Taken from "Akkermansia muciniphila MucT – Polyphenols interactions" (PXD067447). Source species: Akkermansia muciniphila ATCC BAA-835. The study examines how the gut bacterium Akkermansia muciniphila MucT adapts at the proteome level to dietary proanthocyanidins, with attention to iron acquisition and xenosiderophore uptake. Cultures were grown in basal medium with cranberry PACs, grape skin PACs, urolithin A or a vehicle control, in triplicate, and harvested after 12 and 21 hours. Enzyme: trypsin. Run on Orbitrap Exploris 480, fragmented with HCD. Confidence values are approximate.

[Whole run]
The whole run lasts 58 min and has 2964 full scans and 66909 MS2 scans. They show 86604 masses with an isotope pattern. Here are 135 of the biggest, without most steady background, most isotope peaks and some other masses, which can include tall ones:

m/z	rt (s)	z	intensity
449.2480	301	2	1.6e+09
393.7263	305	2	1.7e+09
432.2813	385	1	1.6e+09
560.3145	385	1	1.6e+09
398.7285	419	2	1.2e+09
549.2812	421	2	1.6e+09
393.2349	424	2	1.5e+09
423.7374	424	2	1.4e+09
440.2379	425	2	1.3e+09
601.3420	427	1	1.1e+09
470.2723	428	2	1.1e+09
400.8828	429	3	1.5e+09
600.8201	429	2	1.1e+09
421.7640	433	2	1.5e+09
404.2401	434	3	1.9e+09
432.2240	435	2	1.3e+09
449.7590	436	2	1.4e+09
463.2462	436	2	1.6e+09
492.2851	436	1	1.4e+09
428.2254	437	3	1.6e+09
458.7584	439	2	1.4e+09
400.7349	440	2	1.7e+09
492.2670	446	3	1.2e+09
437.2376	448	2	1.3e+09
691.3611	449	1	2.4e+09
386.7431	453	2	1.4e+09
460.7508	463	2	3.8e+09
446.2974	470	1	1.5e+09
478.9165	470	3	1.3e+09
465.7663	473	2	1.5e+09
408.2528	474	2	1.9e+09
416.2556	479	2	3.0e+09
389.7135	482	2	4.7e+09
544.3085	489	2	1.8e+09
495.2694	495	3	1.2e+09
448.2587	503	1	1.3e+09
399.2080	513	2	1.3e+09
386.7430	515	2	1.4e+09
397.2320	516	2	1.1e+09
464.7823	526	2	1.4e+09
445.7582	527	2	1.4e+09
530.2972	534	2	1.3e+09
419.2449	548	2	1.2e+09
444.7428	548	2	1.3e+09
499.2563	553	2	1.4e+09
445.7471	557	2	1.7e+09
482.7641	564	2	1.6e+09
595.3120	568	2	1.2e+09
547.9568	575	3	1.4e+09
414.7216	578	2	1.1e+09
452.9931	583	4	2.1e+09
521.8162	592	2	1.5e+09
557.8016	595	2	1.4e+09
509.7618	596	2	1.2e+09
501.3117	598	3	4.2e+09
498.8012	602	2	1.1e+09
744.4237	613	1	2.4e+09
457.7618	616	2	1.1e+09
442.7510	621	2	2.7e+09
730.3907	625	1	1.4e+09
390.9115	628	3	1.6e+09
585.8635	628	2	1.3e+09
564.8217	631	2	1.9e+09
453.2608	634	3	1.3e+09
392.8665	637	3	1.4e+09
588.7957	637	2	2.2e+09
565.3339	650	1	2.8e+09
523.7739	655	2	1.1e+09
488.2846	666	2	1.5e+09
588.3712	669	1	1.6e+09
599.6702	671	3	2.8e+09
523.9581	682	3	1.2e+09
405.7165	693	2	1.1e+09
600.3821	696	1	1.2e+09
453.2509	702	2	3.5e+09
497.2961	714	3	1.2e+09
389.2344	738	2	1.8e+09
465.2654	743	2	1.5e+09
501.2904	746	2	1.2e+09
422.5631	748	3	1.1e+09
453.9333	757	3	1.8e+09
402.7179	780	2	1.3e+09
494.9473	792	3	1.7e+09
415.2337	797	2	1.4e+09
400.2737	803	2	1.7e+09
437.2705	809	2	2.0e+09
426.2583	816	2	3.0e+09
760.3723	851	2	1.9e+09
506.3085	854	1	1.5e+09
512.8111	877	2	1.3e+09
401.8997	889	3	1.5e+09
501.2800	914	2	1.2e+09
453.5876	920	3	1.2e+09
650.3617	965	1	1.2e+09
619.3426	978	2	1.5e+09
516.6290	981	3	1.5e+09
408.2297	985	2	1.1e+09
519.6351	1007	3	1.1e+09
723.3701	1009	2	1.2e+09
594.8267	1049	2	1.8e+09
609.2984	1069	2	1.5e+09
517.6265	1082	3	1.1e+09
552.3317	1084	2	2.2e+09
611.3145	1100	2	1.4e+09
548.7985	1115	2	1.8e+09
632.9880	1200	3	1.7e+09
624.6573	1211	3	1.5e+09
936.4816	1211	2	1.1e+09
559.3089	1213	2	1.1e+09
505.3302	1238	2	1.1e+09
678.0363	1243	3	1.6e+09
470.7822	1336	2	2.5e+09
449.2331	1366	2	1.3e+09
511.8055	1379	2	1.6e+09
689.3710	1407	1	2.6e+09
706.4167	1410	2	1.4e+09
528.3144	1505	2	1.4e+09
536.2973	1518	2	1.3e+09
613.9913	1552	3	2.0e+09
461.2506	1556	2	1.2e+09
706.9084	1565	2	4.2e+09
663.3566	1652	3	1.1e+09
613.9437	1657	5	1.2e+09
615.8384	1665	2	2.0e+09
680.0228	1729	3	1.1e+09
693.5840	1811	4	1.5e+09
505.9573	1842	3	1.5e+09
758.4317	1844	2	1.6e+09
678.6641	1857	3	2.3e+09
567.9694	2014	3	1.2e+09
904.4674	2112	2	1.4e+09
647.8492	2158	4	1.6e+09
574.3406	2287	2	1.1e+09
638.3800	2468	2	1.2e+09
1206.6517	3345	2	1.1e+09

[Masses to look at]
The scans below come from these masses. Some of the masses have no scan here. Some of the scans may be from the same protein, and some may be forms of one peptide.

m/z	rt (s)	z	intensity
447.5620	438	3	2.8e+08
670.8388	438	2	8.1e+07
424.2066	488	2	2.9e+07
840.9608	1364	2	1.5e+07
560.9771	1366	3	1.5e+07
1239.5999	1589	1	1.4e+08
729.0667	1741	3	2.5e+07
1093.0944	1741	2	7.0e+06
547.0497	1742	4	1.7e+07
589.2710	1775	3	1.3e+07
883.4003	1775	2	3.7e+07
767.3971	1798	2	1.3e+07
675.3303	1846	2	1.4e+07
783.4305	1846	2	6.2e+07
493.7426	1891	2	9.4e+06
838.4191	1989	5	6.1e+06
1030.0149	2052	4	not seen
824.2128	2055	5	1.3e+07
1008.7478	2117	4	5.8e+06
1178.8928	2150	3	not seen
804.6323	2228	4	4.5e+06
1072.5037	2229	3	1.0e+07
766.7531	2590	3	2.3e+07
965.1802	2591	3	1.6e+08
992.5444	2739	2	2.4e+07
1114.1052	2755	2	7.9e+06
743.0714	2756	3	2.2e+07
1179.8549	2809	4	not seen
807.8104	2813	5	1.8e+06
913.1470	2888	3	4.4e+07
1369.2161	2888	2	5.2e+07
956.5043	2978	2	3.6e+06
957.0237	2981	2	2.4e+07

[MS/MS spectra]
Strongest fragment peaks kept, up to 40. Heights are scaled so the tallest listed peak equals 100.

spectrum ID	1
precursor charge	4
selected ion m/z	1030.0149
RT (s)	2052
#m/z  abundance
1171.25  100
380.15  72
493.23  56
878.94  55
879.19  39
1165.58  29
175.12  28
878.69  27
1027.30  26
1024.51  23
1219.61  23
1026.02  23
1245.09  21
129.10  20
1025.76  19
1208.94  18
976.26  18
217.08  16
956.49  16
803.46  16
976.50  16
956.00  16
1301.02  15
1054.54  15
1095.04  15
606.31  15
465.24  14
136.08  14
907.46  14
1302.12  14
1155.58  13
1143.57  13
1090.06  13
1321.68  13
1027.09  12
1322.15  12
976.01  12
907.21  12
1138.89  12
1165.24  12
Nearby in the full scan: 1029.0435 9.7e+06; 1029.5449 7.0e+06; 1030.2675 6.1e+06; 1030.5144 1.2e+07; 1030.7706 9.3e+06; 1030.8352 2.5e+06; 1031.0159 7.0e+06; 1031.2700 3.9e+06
Marked peaks: 175.12 is y1+ +R, 803.46 is y13++, 956.00 is y16++ +CSD, 1095.04 is y18++ +YD, 1245.09 is y21++ +GQD, 1138.89 is y29+++, 1171.25 is y30+++ +P, 1208.94 is y31+++ +L, 217.08 is b2+ +SE, 380.15 is b3+ +Y, 493.23 is b4+ +I, 606.31 is b5+ +L, 956.49 is b17-NH3++, 465.24 is a4+, 1025.76 is precursor-NH3++++, 136.08 is immonium Y, 1026.02 is precursor-NH3++++ M+1
What it could be:
- SEYILPHVDGYLKLGQDYDCSDIHLAVNSRPTWRR (confidence 0.90)

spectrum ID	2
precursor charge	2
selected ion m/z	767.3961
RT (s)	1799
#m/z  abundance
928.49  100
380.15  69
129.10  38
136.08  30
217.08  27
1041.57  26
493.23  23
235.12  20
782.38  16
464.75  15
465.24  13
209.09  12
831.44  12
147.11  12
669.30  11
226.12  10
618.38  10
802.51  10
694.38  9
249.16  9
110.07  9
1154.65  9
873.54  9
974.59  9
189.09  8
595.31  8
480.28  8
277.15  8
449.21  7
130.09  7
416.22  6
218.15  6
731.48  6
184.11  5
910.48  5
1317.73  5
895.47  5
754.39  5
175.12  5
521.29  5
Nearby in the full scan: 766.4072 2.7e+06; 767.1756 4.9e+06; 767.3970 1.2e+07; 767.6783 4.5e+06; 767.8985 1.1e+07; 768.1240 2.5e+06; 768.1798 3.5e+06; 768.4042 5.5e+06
Against scan 1, the neutral mass is about 2583.25 Da lighter. Recurring here: that scan's b2+, b3+ and b4+.
Marked peaks: 147.11 is y1+ +K, 480.28 is y4+ +GYL, 595.31 is y5+ +D, 694.38 is y6+ +V, 831.44 is y7+ +H, 416.22 is y7++, 928.49 is y8+ +P, 464.75 is y8++, 1041.57 is y9+ +L, 521.29 is y9++, 1154.65 is y10+ +I, 1317.73 is y11+ +Y, 217.08 is b2+ +SE, 380.15 is b3+ +Y, 493.23 is b4+ +I, 129.10 is y1-H2O+, 130.09 is y1-NH3+, 910.48 is y8-H2O+, 189.09 is a2+, 465.24 is a4+, 235.12 is internal-PH, 249.16 is internal-YI-CO, 277.15 is internal-YI, 449.21 is internal-PHVD, 669.30 is internal-PHVDGY, 110.07 is immonium H, 136.08 is immonium Y
What it could be:
- SEYILPHVDGYLK (confidence 0.90)
Apparently also in the isolation window: NKPHVNVGTIGHVDHGKTSLTAAITSVLAK (4+), giving 218.15 is y2+, 618.38 is y6+, 802.51 is y8+, 873.54 is y9+, 974.59 is y10+

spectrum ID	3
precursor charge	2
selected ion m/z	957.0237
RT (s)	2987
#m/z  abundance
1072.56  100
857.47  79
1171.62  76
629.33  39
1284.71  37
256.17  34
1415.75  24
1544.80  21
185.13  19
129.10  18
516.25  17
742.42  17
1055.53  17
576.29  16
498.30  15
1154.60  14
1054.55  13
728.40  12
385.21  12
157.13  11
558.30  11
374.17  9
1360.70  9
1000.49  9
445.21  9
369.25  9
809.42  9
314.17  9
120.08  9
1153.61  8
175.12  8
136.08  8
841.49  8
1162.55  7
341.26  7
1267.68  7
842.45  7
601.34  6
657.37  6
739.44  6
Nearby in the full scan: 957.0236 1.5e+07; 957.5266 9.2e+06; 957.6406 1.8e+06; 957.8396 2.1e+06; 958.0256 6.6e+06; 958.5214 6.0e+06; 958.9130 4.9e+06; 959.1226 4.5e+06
Marked peaks: 175.12 is y1+ +R, 576.29 is y5+, 857.47 is y8+ +PAI, 1072.56 is y10+ +NT, 1171.62 is y11+ +V, 1284.71 is y12+ +L, 1415.75 is y13+ +M, 1544.80 is y14+ +E, 185.13 is b2+ +AL, 256.17 is b3+ +A, 369.25 is b4+ +I, 629.33 is b6+ +EM, 742.42 is b7+ +L, 841.49 is b8+ +V, 1054.55 is y10-H2O+, 1055.53 is y10-NH3+, 1154.60 is y11-NH3+, 1267.68 is y12-NH3+, 157.13 is a2+, 341.26 is a4+, 601.34 is a6+, 314.17 is internal-AIE, 374.17 is internal-IEM, 445.21 is internal-AIEM
What it could be:
- ALAIEMLVNTPAIANCIR (confidence 0.99)

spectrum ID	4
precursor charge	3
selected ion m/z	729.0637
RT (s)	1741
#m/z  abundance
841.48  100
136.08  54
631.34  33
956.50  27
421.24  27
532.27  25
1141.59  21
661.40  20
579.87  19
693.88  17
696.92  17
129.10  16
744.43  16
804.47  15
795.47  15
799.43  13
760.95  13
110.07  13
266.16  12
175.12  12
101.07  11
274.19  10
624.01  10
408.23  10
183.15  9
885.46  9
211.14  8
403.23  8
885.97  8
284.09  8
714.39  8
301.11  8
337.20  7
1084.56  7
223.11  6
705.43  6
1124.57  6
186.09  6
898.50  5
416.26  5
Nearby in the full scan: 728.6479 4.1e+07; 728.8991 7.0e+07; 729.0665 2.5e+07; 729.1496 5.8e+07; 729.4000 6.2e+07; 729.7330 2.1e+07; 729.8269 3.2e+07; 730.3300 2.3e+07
Marked peaks: 175.12 is y1+ +R, 416.26 is y3+ +QI, 408.23 is y6++ +QRD, 693.88 is y11++, 624.01 is y15+++, 799.43 is b7+, 898.50 is b8+ +V, 885.46 is b15++, 101.07 is immonium Q
What it could be:
- TVDRVLDVFPVEQRDQIR (confidence 0.90)
Apparently also in the isolation window: HKAPIKLITGVYAQSYGQDPLVEEVR (4+), giving 266.16 is b2+, 274.19 is y2+, 337.20 is b3+, 403.23 is y3+, 532.27 is y4+, 631.34 is y5+, 744.43 is y6+, 841.48 is y7+, 956.50 is y8+, 1084.56 is y9+, 1141.59 is y10+

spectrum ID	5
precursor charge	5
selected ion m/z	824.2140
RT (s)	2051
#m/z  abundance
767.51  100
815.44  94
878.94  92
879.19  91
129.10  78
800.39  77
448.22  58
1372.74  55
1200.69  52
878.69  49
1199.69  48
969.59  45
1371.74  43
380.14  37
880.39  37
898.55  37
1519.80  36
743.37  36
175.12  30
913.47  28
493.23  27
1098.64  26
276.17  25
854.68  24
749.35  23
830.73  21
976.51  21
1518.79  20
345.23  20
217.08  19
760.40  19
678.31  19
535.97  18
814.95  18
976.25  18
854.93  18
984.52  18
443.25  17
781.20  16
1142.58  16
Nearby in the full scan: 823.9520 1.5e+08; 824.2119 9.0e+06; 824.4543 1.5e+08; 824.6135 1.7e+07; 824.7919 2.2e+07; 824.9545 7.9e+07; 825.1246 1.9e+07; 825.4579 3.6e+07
Same neutral mass as scan 1, in a different charge state and at about the same time. Recurring here: that scan's b2+, b3+, b4+ and y1+.
Marked peaks: 175.12 is y1+ +R, 535.97 is y13+++, 217.08 is b2+ +SE, 380.14 is b3+ +Y, 493.23 is b4+ +I
What it could be:
- SEYILPHVDGYLKLGQDYDCSDIHLAVNSRPTWRR (confidence 0.60)
Apparently also in the isolation window: KFGDTEAMPLLVAVR (2+), giving 276.17 is b2+, 345.23 is y3+, 448.22 is b4+, 678.31 is b6+, 749.35 is b7+, 767.51 is y7+, 880.39 is b8+, 898.55 is y8+, 969.59 is y9+, 1098.64 is y10+, 1371.74 is y13+

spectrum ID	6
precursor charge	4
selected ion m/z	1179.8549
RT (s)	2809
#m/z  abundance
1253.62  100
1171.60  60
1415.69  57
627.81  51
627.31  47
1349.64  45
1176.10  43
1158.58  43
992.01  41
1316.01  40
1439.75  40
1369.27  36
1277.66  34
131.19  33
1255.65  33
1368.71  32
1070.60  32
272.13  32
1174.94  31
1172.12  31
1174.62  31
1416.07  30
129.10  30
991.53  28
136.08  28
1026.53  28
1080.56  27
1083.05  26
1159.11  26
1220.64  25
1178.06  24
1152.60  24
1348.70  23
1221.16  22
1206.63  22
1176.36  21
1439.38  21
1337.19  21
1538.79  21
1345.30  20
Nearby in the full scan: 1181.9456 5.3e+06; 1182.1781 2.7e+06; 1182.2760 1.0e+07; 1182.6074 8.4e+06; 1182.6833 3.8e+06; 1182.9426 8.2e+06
Marked peaks: 1253.62 is y10+, 627.31 is y10++, 991.53 is y16++, 1220.64 is y20++, 1348.70 is y11-H2O+, 272.13 is b3-H2O+, 136.08 is immonium Y, 627.81 is y10++ M+1
What it could be:
- STTLASIVDFINQDRHDHIITLEDPIEYLIPSKNC[Propionamide]HVNQR (confidence 0.35)

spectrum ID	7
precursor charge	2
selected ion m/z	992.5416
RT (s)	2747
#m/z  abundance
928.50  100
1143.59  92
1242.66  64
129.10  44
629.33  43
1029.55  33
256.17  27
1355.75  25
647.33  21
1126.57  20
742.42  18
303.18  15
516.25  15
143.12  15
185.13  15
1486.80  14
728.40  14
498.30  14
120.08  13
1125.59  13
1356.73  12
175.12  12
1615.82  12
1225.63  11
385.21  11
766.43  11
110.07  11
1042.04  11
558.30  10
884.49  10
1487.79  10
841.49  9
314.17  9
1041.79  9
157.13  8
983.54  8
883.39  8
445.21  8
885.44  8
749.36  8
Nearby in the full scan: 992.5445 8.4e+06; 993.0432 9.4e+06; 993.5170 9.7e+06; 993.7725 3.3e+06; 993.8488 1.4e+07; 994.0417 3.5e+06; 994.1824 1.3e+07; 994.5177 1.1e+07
Relative to scan 3, the neutral mass is about 71.04 Da heavier. Recurring here: that scan's b2+, b3+, b6+, b7+, b8+ and y1+. Shifted by that mass: that scan's y5+ to 647.33, y8+ to 928.50, y10+ to 1143.59, y11+ to 1242.66, y12+ to 1355.75.
Marked peaks: 175.12 is y1+ +R, 647.33 is y5+, 928.50 is y8+ +PAI, 1029.55 is y9+ +T, 1143.59 is y10+ +N, 1242.66 is y11+ +V, 1355.75 is y12+ +L, 1615.82 is y14+ +EM, 185.13 is b2+ +AL, 256.17 is b3+ +A, 629.33 is b6+ +IEM, 742.42 is b7+ +L, 841.49 is b8+ +V, 1125.59 is y10-H2O+, 1126.57 is y10-NH3+, 1225.63 is y11-NH3+, 157.13 is a2+, 983.54 is precursor-H2O++, 314.17 is internal-AIE, 445.21 is internal-AIEM
What it could be:
- ALAIEMLVNTPAIANC[Propionamide]IR (confidence 0.70)

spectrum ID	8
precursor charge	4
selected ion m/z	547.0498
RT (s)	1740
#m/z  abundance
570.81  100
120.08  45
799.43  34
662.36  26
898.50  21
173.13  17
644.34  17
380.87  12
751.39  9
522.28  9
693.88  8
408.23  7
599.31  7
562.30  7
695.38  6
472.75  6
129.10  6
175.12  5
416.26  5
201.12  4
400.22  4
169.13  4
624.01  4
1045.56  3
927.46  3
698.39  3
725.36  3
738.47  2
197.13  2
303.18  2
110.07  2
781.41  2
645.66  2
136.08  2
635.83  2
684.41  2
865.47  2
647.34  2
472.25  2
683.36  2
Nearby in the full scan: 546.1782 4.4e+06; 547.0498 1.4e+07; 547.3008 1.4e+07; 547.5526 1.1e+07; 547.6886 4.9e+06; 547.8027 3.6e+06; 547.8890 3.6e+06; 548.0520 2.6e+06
Same neutral mass as scan 4, in a different charge state and at about the same time. The peaks in common include scan 4's b7+, b8+, y1+, y3+, y6++, y11++ and y15+++.
Marked peaks: 175.12 is y1+ +R, 416.26 is y3+ +QI, 408.23 is y6++ +QRD, 472.75 is y7++ +E, 522.28 is y8++ +V, 570.81 is y9++ +P, 380.87 is y9+++, 644.34 is y10++ +F, 693.88 is y11++ +V, 751.39 is y12++ +D, 624.01 is y15+++ +RVL, 662.36 is y16+++ +D, 695.38 is y17+++ +V, 201.12 is b2+ +TV, 472.25 is b4+ +DR, 684.41 is b6+ +VL, 799.43 is b7+ +D, 400.22 is b7++, 898.50 is b8+ +V, 1045.56 is b9+ +F, 927.46 is y7-NH3+, 562.30 is y9-NH3++, 635.83 is y10-NH3++, 173.13 is a2+, 169.13 is internal-PV-CO, 197.13 is internal-PV, 725.36 is internal-PVEQRD, 120.08 is immonium F
What it could be:
- TVDRVLDVFPVEQRDQIR (confidence 0.99)

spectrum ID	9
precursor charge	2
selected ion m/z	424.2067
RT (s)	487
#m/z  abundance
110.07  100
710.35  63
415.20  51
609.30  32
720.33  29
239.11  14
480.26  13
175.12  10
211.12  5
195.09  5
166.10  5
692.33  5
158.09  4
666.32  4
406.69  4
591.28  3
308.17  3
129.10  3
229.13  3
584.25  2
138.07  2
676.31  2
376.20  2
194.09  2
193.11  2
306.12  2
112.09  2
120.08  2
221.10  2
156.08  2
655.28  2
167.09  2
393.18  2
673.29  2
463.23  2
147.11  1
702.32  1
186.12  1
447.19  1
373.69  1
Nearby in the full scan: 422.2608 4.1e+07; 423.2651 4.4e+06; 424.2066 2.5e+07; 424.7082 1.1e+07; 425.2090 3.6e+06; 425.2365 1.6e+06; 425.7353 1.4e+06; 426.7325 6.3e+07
Marked peaks: 175.12 is y1+ +R, 480.26 is y4+ +SFA, 609.30 is y5+ +E, 710.35 is y6+ +T, 239.11 is b2+ +HT, 673.29 is b6+, 158.09 is y1-NH3+, 229.13 is y2-NH3+, 376.20 is y3-NH3+, 463.23 is y4-NH3+, 591.28 is y5-H2O+, 692.33 is y6-H2O+, 221.10 is b2-H2O+, 584.25 is b5-H2O+, 655.28 is b6-H2O+, 211.12 is a2+, 415.20 is precursor-H2O++, 110.07 is immonium H, 112.09 is immonium R-NH3, 120.08 is immonium F
What it could be:
- HTESFAR (confidence 0.99)

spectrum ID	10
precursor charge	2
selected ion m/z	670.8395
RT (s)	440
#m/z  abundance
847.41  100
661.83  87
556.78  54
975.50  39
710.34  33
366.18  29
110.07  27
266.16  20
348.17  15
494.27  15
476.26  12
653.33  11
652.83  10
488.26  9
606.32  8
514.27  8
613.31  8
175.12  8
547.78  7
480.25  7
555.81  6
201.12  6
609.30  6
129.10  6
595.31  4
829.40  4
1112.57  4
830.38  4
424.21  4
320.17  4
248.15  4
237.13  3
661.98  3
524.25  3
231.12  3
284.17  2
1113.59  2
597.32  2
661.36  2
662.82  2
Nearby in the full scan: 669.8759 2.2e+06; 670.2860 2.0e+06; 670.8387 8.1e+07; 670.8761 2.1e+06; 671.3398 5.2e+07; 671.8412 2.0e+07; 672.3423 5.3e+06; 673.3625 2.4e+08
Relative to scan 9, this peptide measures about 493.27 Da heavier. Shared peaks include that scan's y1+, y4+, y5+ and y6+.
Marked peaks: 175.12 is y1+ +R, 480.25 is y4+ +SFA, 609.30 is y5+ +E, 710.34 is y6+ +T, 847.41 is y7+ +H, 424.21 is y7++, 975.50 is y8+ +K, 488.26 is y8++, 1112.57 is y9+ +H, 556.78 is y9++, 606.32 is y10++ +V, 366.18 is b3+ +EVH, 494.27 is b4+ +K, 829.40 is y7-H2O+, 830.38 is y7-NH3+, 547.78 is y9-H2O++, 597.32 is y10-H2O++, 348.17 is b3-H2O+, 476.26 is b4-H2O+, 201.12 is a2+, 661.83 is precursor-H2O++, 237.13 is internal-VH, 266.16 is internal-HK, 110.07 is immonium H
What it could be:
- EVHKHTESFAR (confidence 0.99)

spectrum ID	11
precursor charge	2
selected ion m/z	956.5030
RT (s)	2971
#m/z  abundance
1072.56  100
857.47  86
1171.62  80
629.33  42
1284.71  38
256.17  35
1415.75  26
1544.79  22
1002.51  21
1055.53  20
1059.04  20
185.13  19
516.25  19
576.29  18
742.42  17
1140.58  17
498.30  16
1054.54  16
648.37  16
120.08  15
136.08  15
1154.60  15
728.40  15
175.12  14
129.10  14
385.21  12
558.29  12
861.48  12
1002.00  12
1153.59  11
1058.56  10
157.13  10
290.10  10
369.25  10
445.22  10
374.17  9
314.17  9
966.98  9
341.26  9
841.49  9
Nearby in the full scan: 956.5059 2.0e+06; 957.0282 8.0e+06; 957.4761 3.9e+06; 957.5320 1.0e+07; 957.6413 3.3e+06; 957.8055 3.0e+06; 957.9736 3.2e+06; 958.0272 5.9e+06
Marked peaks: none
What it could be: no peptide assigned

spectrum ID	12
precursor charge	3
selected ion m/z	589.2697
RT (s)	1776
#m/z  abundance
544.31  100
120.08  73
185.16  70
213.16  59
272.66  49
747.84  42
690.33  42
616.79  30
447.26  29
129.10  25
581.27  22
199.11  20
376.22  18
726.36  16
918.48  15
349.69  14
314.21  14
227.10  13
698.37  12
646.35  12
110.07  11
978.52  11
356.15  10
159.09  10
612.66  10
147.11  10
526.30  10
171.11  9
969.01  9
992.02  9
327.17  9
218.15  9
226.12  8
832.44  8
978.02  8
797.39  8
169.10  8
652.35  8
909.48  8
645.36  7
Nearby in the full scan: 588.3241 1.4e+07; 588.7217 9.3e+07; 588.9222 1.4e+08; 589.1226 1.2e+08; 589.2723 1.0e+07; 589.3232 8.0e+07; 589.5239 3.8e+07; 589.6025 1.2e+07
Marked peaks: 698.37 is y5+, 349.69 is y5++, 581.27 is y9++, 616.79 is y10++ +A, 690.33 is y11++ +F, 747.84 is y12++ +D, 120.08 is immonium F
What it could be:
- GDVDFAYANDFGRYR (confidence 0.90)
Apparently also in the isolation window: VLTPEEAASLIKHGHHIGLSGFTPAGTAK (5+), giving 147.11 is y1+, 213.16 is b2+, 218.15 is y2+, 314.21 is b3+, 376.22 is y4+, 447.26 is y5+, 544.31 is y6+, 645.36 is y7+

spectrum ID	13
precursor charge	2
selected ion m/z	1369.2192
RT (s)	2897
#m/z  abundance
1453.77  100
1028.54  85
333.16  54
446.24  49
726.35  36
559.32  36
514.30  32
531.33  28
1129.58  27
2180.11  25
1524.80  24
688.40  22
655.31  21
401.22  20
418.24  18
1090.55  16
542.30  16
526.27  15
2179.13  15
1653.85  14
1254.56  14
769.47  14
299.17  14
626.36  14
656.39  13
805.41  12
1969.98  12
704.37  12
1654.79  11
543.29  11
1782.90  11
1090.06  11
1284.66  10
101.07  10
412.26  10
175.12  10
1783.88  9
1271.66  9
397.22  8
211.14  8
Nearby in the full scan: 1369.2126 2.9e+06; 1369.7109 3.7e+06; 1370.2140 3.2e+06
Marked peaks: 175.12 is y1+ +R, 688.40 is y6+, 1028.54 is y9+ +PQD, 1129.58 is y10+ +T, 1453.77 is y13+ +PNL, 1524.80 is y14+ +A, 1653.85 is y15+ +E, 1782.90 is y16+ +E, 1090.06 is y19++ +PIW, 333.16 is b3+ +FGQ, 446.24 is b4+ +L, 559.32 is b5+ +L, 769.47 is b7+ +PI, 1284.66 is b11+, 542.30 is b5-NH3+, 418.24 is a4+, 531.33 is a5+, 211.14 is internal-LP, 299.17 is internal-GQL, 397.22 is internal-PIW, 412.26 is internal-GQLL, 526.27 is internal-PIWE, 655.31 is internal-PIWEE, 726.35 is internal-PIWEEA, 101.07 is immonium Q
What it could be:
- FGQLLPIWEEAPNLTPQDTEVLAR (confidence 0.99)

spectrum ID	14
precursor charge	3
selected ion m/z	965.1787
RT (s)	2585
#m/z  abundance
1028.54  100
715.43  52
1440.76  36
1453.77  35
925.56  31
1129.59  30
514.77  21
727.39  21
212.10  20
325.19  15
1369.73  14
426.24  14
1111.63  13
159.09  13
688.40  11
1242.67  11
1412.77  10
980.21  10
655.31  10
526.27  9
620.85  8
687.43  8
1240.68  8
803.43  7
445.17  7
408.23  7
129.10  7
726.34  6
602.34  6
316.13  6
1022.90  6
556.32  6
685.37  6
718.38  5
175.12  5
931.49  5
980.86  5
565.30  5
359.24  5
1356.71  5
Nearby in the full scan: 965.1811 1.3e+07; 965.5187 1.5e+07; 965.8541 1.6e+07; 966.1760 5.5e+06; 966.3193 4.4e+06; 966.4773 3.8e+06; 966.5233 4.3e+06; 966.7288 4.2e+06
Relative to scan 13, this peptide measures about 156.09 Da heavier. Shared peaks include that scan's y1+, y6+, y9+, y10+ and y13+. Shifted by that mass: that scan's b4+ to 602.34 (b5+ here), b5+ to 715.43 (b6+ here), b7+ to 925.56 (b8+ here), b11+ to 1440.76 (b12+ here).
Marked peaks: 175.12 is y1+ +R, 359.24 is y3+ +LA, 688.40 is y6+ +TEV, 803.43 is y7+ +D, 931.49 is y8+ +Q, 1028.54 is y9+ +P, 514.77 is y9++, 1129.59 is y10+ +T, 565.30 is y10++, 1242.67 is y11+ +L, 1356.71 is y12+ +N, 1453.77 is y13+ +P, 727.39 is y13++, 602.34 is b5+, 715.43 is b6+ +L, 925.56 is b8+ +PI, 1111.63 is b9+ +W, 556.32 is b9++, 1240.68 is b10+ +E, 620.85 is b10++, 1369.73 is b11+ +E, 685.37 is b11++, 1440.76 is b12+ +A, 718.38 is y13-H2O++, 687.43 is a6+, 1412.77 is a12+, 212.10 is internal-PN, 316.13 is internal-WE, 325.19 is internal-PNL, 426.24 is internal-PNLT, 445.17 is internal-WEE, 526.27 is internal-PIWE, 655.31 is internal-PIWEE, 726.34 is internal-PIWEEA, 159.09 is immonium W
What it could be:
- RFGQLLPIWEEAPNLTPQDTEVLAR (confidence 0.99)

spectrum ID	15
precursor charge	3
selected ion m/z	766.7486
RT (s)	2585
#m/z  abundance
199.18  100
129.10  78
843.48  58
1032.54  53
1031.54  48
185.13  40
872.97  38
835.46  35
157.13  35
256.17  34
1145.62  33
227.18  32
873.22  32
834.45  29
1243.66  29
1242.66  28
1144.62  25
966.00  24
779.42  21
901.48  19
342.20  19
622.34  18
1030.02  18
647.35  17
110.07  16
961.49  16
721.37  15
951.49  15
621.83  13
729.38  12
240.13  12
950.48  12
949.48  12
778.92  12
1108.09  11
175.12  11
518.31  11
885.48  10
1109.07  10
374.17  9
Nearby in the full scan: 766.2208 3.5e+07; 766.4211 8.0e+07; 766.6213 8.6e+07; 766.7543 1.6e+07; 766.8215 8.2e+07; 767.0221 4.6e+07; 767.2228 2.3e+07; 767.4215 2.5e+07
Marked peaks: 961.49 is y8+, 1145.62 is y10+ +AI, 1242.66 is y11+ +P, 621.83 is y11++, 729.38 is y13++ +NT, 778.92 is y14++ +V, 835.46 is y15++ +L, 185.13 is b2+ +AL, 256.17 is b3+ +A, 129.10 is y1-H2O+, 157.13 is a2+, 374.17 is internal-IEM, 622.34 is y11++ M+1, 779.42 is y14++ M+1, 1243.66 is y11+ M+1
What it could be:
- ALAIEMLVNTPAIANC[Propionamide]IREGK (confidence 0.35)

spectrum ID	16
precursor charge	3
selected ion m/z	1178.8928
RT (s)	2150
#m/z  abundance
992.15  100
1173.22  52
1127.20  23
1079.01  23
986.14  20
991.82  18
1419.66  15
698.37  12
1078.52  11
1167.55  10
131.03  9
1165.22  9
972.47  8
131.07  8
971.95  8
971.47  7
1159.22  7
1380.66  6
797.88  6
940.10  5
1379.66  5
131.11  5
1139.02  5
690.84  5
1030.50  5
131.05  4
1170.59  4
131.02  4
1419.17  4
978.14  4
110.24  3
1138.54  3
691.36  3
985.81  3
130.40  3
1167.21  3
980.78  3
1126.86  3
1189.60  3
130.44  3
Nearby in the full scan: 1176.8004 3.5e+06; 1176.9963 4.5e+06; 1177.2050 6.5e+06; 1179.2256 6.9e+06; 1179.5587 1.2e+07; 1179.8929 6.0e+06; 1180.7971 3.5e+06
Marked peaks: 698.37 is y5+, 1379.66 is y11+, 971.47 is b16++, 1078.52 is b18++ +VD, 1419.17 is b24++, 1173.22 is precursor-NH3+++, 1380.66 is y11+ M+1
What it could be:
- GFLEDPEWNRLQQRGDVDFAYANDFGRYR (confidence 0.60)

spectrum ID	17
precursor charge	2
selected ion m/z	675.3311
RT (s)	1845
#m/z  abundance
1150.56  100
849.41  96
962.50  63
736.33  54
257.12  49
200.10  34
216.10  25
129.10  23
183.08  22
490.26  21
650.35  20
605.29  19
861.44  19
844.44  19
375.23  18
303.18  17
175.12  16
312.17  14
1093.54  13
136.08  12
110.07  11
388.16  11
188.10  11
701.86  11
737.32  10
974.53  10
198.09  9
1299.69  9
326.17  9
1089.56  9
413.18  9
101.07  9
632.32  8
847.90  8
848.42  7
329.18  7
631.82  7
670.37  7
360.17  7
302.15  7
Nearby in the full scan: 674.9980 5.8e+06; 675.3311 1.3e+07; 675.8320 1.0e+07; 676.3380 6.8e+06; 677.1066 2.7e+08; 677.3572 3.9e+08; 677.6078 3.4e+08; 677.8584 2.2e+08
Marked peaks: 175.12 is y1+ +R, 375.23 is y3+ +SL, 490.26 is y4+ +D, 605.29 is y5+ +D, 736.33 is y6+ +M, 849.41 is y7+ +L, 962.50 is y8+ +I, 1093.54 is y9+ +M, 1150.56 is y10+ +G, 200.10 is b2+ +AQ, 257.12 is b3+ +G, 388.16 is b4+ +M, 183.08 is b2-NH3+, 360.17 is a4+, 302.15 is internal-GMI, 101.07 is immonium Q
What it could be:
- AQGMILMDDSLR (confidence 0.99)

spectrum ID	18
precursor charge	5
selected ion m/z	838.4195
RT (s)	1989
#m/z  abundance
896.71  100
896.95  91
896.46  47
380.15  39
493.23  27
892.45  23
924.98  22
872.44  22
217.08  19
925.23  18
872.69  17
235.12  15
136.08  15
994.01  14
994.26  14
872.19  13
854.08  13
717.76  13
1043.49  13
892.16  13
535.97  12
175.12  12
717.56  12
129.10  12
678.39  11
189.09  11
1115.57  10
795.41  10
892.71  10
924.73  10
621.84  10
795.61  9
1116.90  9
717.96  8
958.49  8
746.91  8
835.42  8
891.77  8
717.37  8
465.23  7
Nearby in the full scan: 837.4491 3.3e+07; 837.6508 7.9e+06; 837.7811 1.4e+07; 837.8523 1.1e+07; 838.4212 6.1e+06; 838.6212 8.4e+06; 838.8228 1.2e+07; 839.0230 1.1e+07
Marked peaks: 175.12 is y1+ +R, 621.84 is y10++, 678.39 is y11++ +L, 746.91 is y12++ +H, 535.97 is y13+++ +I, 854.08 is y21+++, 891.77 is y22+++ +L, 217.08 is b2+ +SE, 380.15 is b3+ +Y, 493.23 is b4+ +I, 189.09 is a2+, 465.23 is a4+, 136.08 is immonium Y
What it could be:
- SEYILPHVDGYLKLGQDYDC[Propionamide]SDIHLAVNSRPTWRR (confidence 0.30)

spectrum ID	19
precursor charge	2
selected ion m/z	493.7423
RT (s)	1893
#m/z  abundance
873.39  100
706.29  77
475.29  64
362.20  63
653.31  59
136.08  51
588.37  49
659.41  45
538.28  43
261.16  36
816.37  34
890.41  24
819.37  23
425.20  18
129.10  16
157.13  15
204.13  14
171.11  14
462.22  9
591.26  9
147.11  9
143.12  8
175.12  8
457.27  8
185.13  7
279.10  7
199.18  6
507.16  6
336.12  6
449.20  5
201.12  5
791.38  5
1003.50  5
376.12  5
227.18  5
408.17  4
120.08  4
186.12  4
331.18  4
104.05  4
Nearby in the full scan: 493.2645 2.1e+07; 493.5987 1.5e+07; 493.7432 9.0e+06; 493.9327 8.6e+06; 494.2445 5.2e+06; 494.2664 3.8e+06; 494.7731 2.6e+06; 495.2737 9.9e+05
Marked peaks: 175.12 is y1+ +R, 425.20 is y3+ +CF, 538.28 is y4+ +I, 653.31 is y5+ +D, 816.37 is y6+ +Y, 873.39 is y7+ +G, 171.11 is b2+ +LG, 449.20 is b4+ +YD, 408.17 is y3-NH3+, 143.12 is a2+, 336.12 is internal-GYD, 120.08 is immonium F, 136.08 is immonium Y
What it could be:
- LGYDICFR (confidence 0.99)
Apparently also in the isolation window: KAMMEDIAILTGGK (3+), giving 147.11 is y1+, 204.13 is y2+, 261.16 is y3+, 331.18 is b3+, 362.20 is y4+, 462.22 is b4+, 475.29 is y5+, 588.37 is y6+, 591.26 is b5+, 659.41 is y7+, 706.29 is b6+, 819.37 is b7+, 890.41 is b8+, 1003.50 is b9+

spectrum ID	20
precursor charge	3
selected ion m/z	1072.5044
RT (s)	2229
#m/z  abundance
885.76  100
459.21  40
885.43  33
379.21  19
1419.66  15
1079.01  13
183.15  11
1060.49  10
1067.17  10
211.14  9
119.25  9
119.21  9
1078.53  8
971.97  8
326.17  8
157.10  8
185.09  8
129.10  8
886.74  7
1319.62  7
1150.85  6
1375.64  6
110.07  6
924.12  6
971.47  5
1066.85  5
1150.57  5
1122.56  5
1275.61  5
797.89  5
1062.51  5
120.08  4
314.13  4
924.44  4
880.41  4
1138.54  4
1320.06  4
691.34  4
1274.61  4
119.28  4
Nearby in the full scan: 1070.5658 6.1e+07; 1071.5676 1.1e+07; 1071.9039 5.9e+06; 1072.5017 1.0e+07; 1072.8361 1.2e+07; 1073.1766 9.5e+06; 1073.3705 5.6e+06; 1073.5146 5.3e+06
Marked peaks: 379.21 is y3+ +FGR, 1060.49 is y9+, 885.43 is b14++, 971.47 is b16++ +GD, 1078.53 is b18++ +VD, 120.08 is immonium F, 971.97 is b16++ M+1
What it could be:
- GFLEDPEWNRLQQRGDVDFAYANDFGR (confidence 0.60)

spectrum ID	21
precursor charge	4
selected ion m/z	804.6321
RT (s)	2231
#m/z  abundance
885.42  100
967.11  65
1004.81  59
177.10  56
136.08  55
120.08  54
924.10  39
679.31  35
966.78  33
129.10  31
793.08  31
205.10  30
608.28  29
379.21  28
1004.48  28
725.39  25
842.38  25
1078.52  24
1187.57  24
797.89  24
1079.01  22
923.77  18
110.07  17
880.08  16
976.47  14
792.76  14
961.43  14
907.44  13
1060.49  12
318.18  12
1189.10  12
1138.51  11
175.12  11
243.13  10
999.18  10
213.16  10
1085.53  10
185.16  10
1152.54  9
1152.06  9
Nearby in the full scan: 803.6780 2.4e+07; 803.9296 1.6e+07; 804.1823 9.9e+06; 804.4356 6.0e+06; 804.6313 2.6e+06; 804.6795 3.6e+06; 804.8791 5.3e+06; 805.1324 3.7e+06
Marked peaks: 175.12 is y1+ +R, 379.21 is y3+ +FG, 608.28 is y5+ +ND, 679.31 is y6+ +A, 842.38 is y7+ +Y, 1060.49 is y9+ +FA, 923.77 is y23+++, 966.78 is y24+++ +E, 1004.48 is y25+++ +L, 205.10 is b2+ +GF, 318.18 is b3+ +L, 1078.52 is b18++, 1152.06 is b19++ +F, 1187.57 is b20++ +A, 177.10 is a2+, 243.13 is internal-LE, 120.08 is immonium F, 136.08 is immonium Y, 924.10 is y23+++ M+1, 967.11 is y24+++ M+1, 1004.81 is y25+++ M+1
What it could be:
- GFLEDPEWNRLQQRGDVDFAYANDFGR (confidence 0.90)

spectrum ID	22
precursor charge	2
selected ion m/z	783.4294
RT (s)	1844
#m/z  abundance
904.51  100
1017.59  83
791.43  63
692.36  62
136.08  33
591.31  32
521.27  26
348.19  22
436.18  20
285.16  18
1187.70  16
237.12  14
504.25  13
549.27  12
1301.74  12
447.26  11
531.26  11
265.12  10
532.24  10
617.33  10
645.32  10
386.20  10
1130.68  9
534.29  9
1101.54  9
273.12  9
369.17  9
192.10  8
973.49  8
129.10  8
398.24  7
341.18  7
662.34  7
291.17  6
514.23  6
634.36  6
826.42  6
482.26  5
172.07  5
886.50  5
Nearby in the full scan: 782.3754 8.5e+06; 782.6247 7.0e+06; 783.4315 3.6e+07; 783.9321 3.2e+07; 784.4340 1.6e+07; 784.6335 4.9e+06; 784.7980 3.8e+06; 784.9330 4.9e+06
Marked peaks: 291.17 is y3+ +SGK, 348.19 is y4+ +G, 447.26 is y5+ +V, 534.29 is y6+ +S, 591.31 is y7+ +G, 692.36 is y8+ +T, 791.43 is y9+ +V, 904.51 is y10+ +L, 1017.59 is y11+ +I, 1130.68 is y12+ +L, 1187.70 is y13+ +G, 1301.74 is y14+ +N, 265.12 is b2+ +YT, 436.18 is b4+ +NG, 549.27 is b5+ +L, 129.10 is y1-H2O+, 886.50 is y10-H2O+, 531.26 is b5-H2O+, 532.24 is b5-NH3+, 645.32 is b6-NH3+, 237.12 is a2+, 521.27 is a5+, 172.07 is internal-NG, 273.12 is internal-TNG, 285.16 is internal-NGL, 386.20 is internal-TNGL, 398.24 is internal-NGLI, 136.08 is immonium Y
What it could be:
- YTNGLILVTGSVGSGK (confidence 0.99)

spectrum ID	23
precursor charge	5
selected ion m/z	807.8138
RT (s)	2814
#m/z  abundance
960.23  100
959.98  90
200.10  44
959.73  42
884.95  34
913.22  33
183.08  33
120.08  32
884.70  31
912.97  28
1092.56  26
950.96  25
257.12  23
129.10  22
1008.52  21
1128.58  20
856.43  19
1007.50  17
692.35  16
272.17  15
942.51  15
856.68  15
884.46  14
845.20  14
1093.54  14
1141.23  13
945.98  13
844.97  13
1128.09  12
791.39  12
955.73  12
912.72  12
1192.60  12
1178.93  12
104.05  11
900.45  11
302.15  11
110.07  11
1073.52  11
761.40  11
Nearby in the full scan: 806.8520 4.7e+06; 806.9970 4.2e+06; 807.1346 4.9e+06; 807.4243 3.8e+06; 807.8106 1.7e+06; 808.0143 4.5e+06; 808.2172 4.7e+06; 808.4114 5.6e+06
Marked peaks: 900.45 is y15++, 950.96 is y16++ +T, 1007.50 is y17++ +I, 1092.56 is y19++ +GL, 1128.09 is y20++ +A, 1141.23 is y30+++, 1178.93 is y31+++ +L, 200.10 is b2+ +AQ, 257.12 is b3+ +G, 129.10 is y1-H2O+, 183.08 is b2-NH3+, 945.98 is b18-H2O++, 302.15 is internal-GMI, 104.05 is immonium M, 110.07 is immonium H, 120.08 is immonium F
What it could be:
- AQGMILMDDSLRALHQAGLITTEDCIFRAEDKTIMK (confidence 0.90)

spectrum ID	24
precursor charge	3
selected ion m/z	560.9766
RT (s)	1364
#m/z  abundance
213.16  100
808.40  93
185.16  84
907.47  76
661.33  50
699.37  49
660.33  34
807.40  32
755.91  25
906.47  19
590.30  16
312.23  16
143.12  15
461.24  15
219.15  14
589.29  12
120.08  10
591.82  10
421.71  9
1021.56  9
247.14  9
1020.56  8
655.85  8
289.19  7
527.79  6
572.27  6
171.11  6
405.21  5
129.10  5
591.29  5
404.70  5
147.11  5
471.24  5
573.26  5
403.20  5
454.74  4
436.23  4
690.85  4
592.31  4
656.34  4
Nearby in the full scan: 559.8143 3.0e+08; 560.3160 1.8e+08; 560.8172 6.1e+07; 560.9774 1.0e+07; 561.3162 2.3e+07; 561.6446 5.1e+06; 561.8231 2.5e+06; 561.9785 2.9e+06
Marked peaks: 403.20 is y4+, 421.71 is y8++, 527.79 is y10++ +LV, 591.82 is y11++ +Q, 655.85 is y12++ +Q, 699.37 is y13++ +S, 755.91 is y14++ +I, 171.11 is b2+ +GI, 143.12 is a2+
What it could be:
- GIISQQLVPRADGNGR (confidence 0.99)
Apparently also in the isolation window: VLVFAQGDAAK (2+), giving 147.11 is y1+, 213.16 is b2+, 289.19 is y3+, 312.23 is b3+, 461.24 is y5+, 589.29 is y6+, 660.33 is y7+, 807.40 is y8+, 906.47 is y9+

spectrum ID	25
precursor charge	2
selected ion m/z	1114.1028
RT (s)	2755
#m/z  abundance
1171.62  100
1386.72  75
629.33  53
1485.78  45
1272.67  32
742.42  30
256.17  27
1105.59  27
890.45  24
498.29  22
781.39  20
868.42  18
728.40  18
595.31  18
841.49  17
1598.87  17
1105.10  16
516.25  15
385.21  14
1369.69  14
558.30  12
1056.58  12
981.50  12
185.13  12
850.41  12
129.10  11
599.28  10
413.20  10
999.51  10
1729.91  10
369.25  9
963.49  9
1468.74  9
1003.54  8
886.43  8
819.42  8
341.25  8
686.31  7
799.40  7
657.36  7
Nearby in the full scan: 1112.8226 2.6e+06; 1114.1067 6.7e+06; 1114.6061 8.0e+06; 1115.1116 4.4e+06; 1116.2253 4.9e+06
Against scan 3, this peptide measures about 314.16 Da heavier. Recurring here: scan 3's b2+, b3+, b4+, b6+, b7+ and b8+. Shifted by that mass: that scan's y5+ to 890.45 (y8+ here), y8+ to 1171.62 (y11+ here), y10+ to 1386.72 (y13+ here), y11+ to 1485.78 (y14+ here), y12+ to 1598.87 (y15+ here).
Marked peaks: 819.42 is y7+, 890.45 is y8+ +A, 1003.54 is y9+ +I, 1171.62 is y11+ +PA, 1272.67 is y12+ +T, 1386.72 is y13+ +N, 1485.78 is y14+ +V, 1598.87 is y15+ +L, 1729.91 is y16+ +M, 185.13 is b2+ +AL, 256.17 is b3+ +A, 369.25 is b4+ +I, 498.29 is b5+ +E, 629.33 is b6+ +M, 742.42 is b7+ +L, 841.49 is b8+ +V, 1056.58 is b10+ +NT, 129.10 is y1-H2O+, 1369.69 is y13-NH3+, 341.25 is a4+, 1105.10 is precursor-H2O++, 1105.59 is precursor-NH3++
What it could be:
- ALAIEMLVNTPAIANCIREGK (confidence 0.99)

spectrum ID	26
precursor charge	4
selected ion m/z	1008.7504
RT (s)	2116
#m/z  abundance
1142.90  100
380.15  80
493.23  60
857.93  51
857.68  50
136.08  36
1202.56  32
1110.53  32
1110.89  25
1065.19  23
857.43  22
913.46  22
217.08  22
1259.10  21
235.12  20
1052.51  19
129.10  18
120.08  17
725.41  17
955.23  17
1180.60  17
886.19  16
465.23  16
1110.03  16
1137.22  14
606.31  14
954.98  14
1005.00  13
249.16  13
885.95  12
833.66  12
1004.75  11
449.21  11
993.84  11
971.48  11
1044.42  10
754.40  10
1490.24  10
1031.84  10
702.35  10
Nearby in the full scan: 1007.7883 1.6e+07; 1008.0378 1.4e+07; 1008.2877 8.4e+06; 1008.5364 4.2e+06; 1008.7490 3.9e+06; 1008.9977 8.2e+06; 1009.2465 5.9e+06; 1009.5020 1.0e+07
Marked peaks: 725.41 is y12++, 913.46 is y15++ +C[Propionamide]SD, 1052.51 is y17++ +YD, 1110.03 is y18++ +D, 1202.56 is y20++ +GQ, 1259.10 is y21++ +L, 1031.84 is y26+++, 1110.53 is y28+++ +HV, 1142.90 is y29+++ +P, 1180.60 is y30+++ +L, 217.08 is b2+ +SE, 380.15 is b3+ +Y, 493.23 is b4+ +I, 606.31 is b5+ +L, 465.23 is a4+, 235.12 is internal-PH, 449.21 is internal-PHVD, 136.08 is immonium Y
What it could be:
- SEYILPHVDGYLKLGQDYDC[Propionamide]SDIHLAVNSRPTWR (confidence 0.35)

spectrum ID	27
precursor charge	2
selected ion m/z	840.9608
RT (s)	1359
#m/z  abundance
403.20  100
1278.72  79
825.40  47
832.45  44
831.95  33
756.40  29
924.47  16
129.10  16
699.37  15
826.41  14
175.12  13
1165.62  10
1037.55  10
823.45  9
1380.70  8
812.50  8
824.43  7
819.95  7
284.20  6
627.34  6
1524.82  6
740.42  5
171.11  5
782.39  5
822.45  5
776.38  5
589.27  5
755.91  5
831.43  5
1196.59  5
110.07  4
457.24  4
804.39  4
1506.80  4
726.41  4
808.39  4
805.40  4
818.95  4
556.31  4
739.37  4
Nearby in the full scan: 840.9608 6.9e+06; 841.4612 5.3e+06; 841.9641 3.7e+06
Same neutral mass as scan 24, at another charge and at about the same time. The peaks in common include scan 24's b2+, y4+, y13++ and y14++.
Marked peaks: 175.12 is y1+ +R, 403.20 is y4+ +GNG, 589.27 is y6+ +AD, 699.37 is y13++, 755.91 is y14++ +I, 171.11 is b2+ +GI, 284.20 is b3+ +I, 627.34 is b6+ +SQQ, 740.42 is b7+ +L, 1278.72 is b12+, 1506.80 is b15+ +GNG, 825.40 is y8-NH3+, 924.47 is y9-NH3+, 1037.55 is y10-NH3+, 1165.62 is y11-NH3+, 1380.70 is y13-NH3+, 831.95 is precursor-H2O++, 832.45 is precursor-NH3++, 457.24 is internal-ISQQ
What it could be:
- GIISQQLVPRADGNGR (confidence 0.90)

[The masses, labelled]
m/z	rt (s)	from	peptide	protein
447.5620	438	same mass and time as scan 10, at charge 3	EVHKHTESFAR	Twitching motility protein (B2ULW5)
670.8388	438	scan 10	EVHKHTESFAR	Twitching motility protein (B2ULW5)
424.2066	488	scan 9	HTESFAR	Twitching motility protein (B2ULW5)
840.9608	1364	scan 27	GIISQQLVPRADGNGR	Twitching motility protein (B2ULW5)
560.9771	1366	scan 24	GIISQQLVPRADGNGR	Twitching motility protein (B2ULW5)
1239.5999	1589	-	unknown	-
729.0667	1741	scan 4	TVDRVLDVFPVEQRDQIR	Twitching motility protein (B2ULW5)
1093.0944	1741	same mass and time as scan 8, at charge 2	TVDRVLDVFPVEQRDQIR	Twitching motility protein (B2ULW5)
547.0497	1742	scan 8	TVDRVLDVFPVEQRDQIR	Twitching motility protein (B2ULW5)
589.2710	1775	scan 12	GDVDFAYANDFGRYR	Twitching motility protein (B2ULW5)
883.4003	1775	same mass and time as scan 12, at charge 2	GDVDFAYANDFGRYR	Twitching motility protein (B2ULW5)
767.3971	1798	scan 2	SEYILPHVDGYLK	Twitching motility protein (B2ULW5)
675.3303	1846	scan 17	AQGMILMDDSLR	Twitching motility protein (B2ULW5)
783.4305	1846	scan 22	YTNGLILVTGSVGSGK	Twitching motility protein (B2ULW5)
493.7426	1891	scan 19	LGYDICFR	Twitching motility protein (B2ULW5)
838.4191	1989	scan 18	SEYILPHVDGYLKLGQDYDC[Propionamide]SDIHLAVNSRPTWRR (only a guess)	Twitching motility protein (B2ULW5), if the peptide is right
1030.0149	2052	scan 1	SEYILPHVDGYLKLGQDYDCSDIHLAVNSRPTWRR	Twitching motility protein (B2ULW5)
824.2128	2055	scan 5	SEYILPHVDGYLKLGQDYDCSDIHLAVNSRPTWRR (uncertain)	Twitching motility protein (B2ULW5), if the peptide is right
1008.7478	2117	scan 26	SEYILPHVDGYLKLGQDYDC[Propionamide]SDIHLAVNSRPTWR (only a guess)	Twitching motility protein (B2ULW5), if the peptide is right
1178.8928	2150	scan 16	GFLEDPEWNRLQQRGDVDFAYANDFGRYR (uncertain)	Twitching motility protein (B2ULW5), if the peptide is right
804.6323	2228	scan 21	GFLEDPEWNRLQQRGDVDFAYANDFGR	Twitching motility protein (B2ULW5)
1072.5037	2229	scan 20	GFLEDPEWNRLQQRGDVDFAYANDFGR (uncertain)	Twitching motility protein (B2ULW5), if the peptide is right
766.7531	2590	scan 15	ALAIEMLVNTPAIANC[Propionamide]IREGK (only a guess)	Twitching motility protein (B2ULW5), if the peptide is right
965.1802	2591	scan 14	RFGQLLPIWEEAPNLTPQDTEVLAR	Twitching motility protein (B2ULW5)
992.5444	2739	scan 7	ALAIEMLVNTPAIANC[Propionamide]IR (uncertain)	Twitching motility protein (B2ULW5), if the peptide is right
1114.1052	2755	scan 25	ALAIEMLVNTPAIANCIREGK	Twitching motility protein (B2ULW5)
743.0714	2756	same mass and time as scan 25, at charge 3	ALAIEMLVNTPAIANCIREGK	Twitching motility protein (B2ULW5)
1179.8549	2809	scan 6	STTLASIVDFINQDRHDHIITLEDPIEYLIPSKNC[Propionamide]HVNQR (only a guess)	Twitching motility protein (B2ULW5), if the peptide is right
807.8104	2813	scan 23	AQGMILMDDSLRALHQAGLITTEDCIFRAEDKTIMK	Twitching motility protein (B2ULW5)
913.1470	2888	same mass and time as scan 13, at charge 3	FGQLLPIWEEAPNLTPQDTEVLAR	Twitching motility protein (B2ULW5)
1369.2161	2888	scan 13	FGQLLPIWEEAPNLTPQDTEVLAR	Twitching motility protein (B2ULW5)
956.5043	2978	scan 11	unknown	-
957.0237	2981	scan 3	ALAIEMLVNTPAIANCIR	Twitching motility protein (B2ULW5)

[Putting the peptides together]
- Scans 1, 2, 3, 4, 8, 9, 10, 12, 13, 14, 17, 19, 21, 22, 23, 24, 25 and 27: 16 peptides of Twitching motility protein (Amuc_0165, B2ULW5). These scans cover residues 2-89, 97-104, 129-144, 185-195, 244-261, 270-306 and 319-354 of its 360 residues. Scans 5, 6, 7, 15, 16, 18, 20 and 26 may belong here too.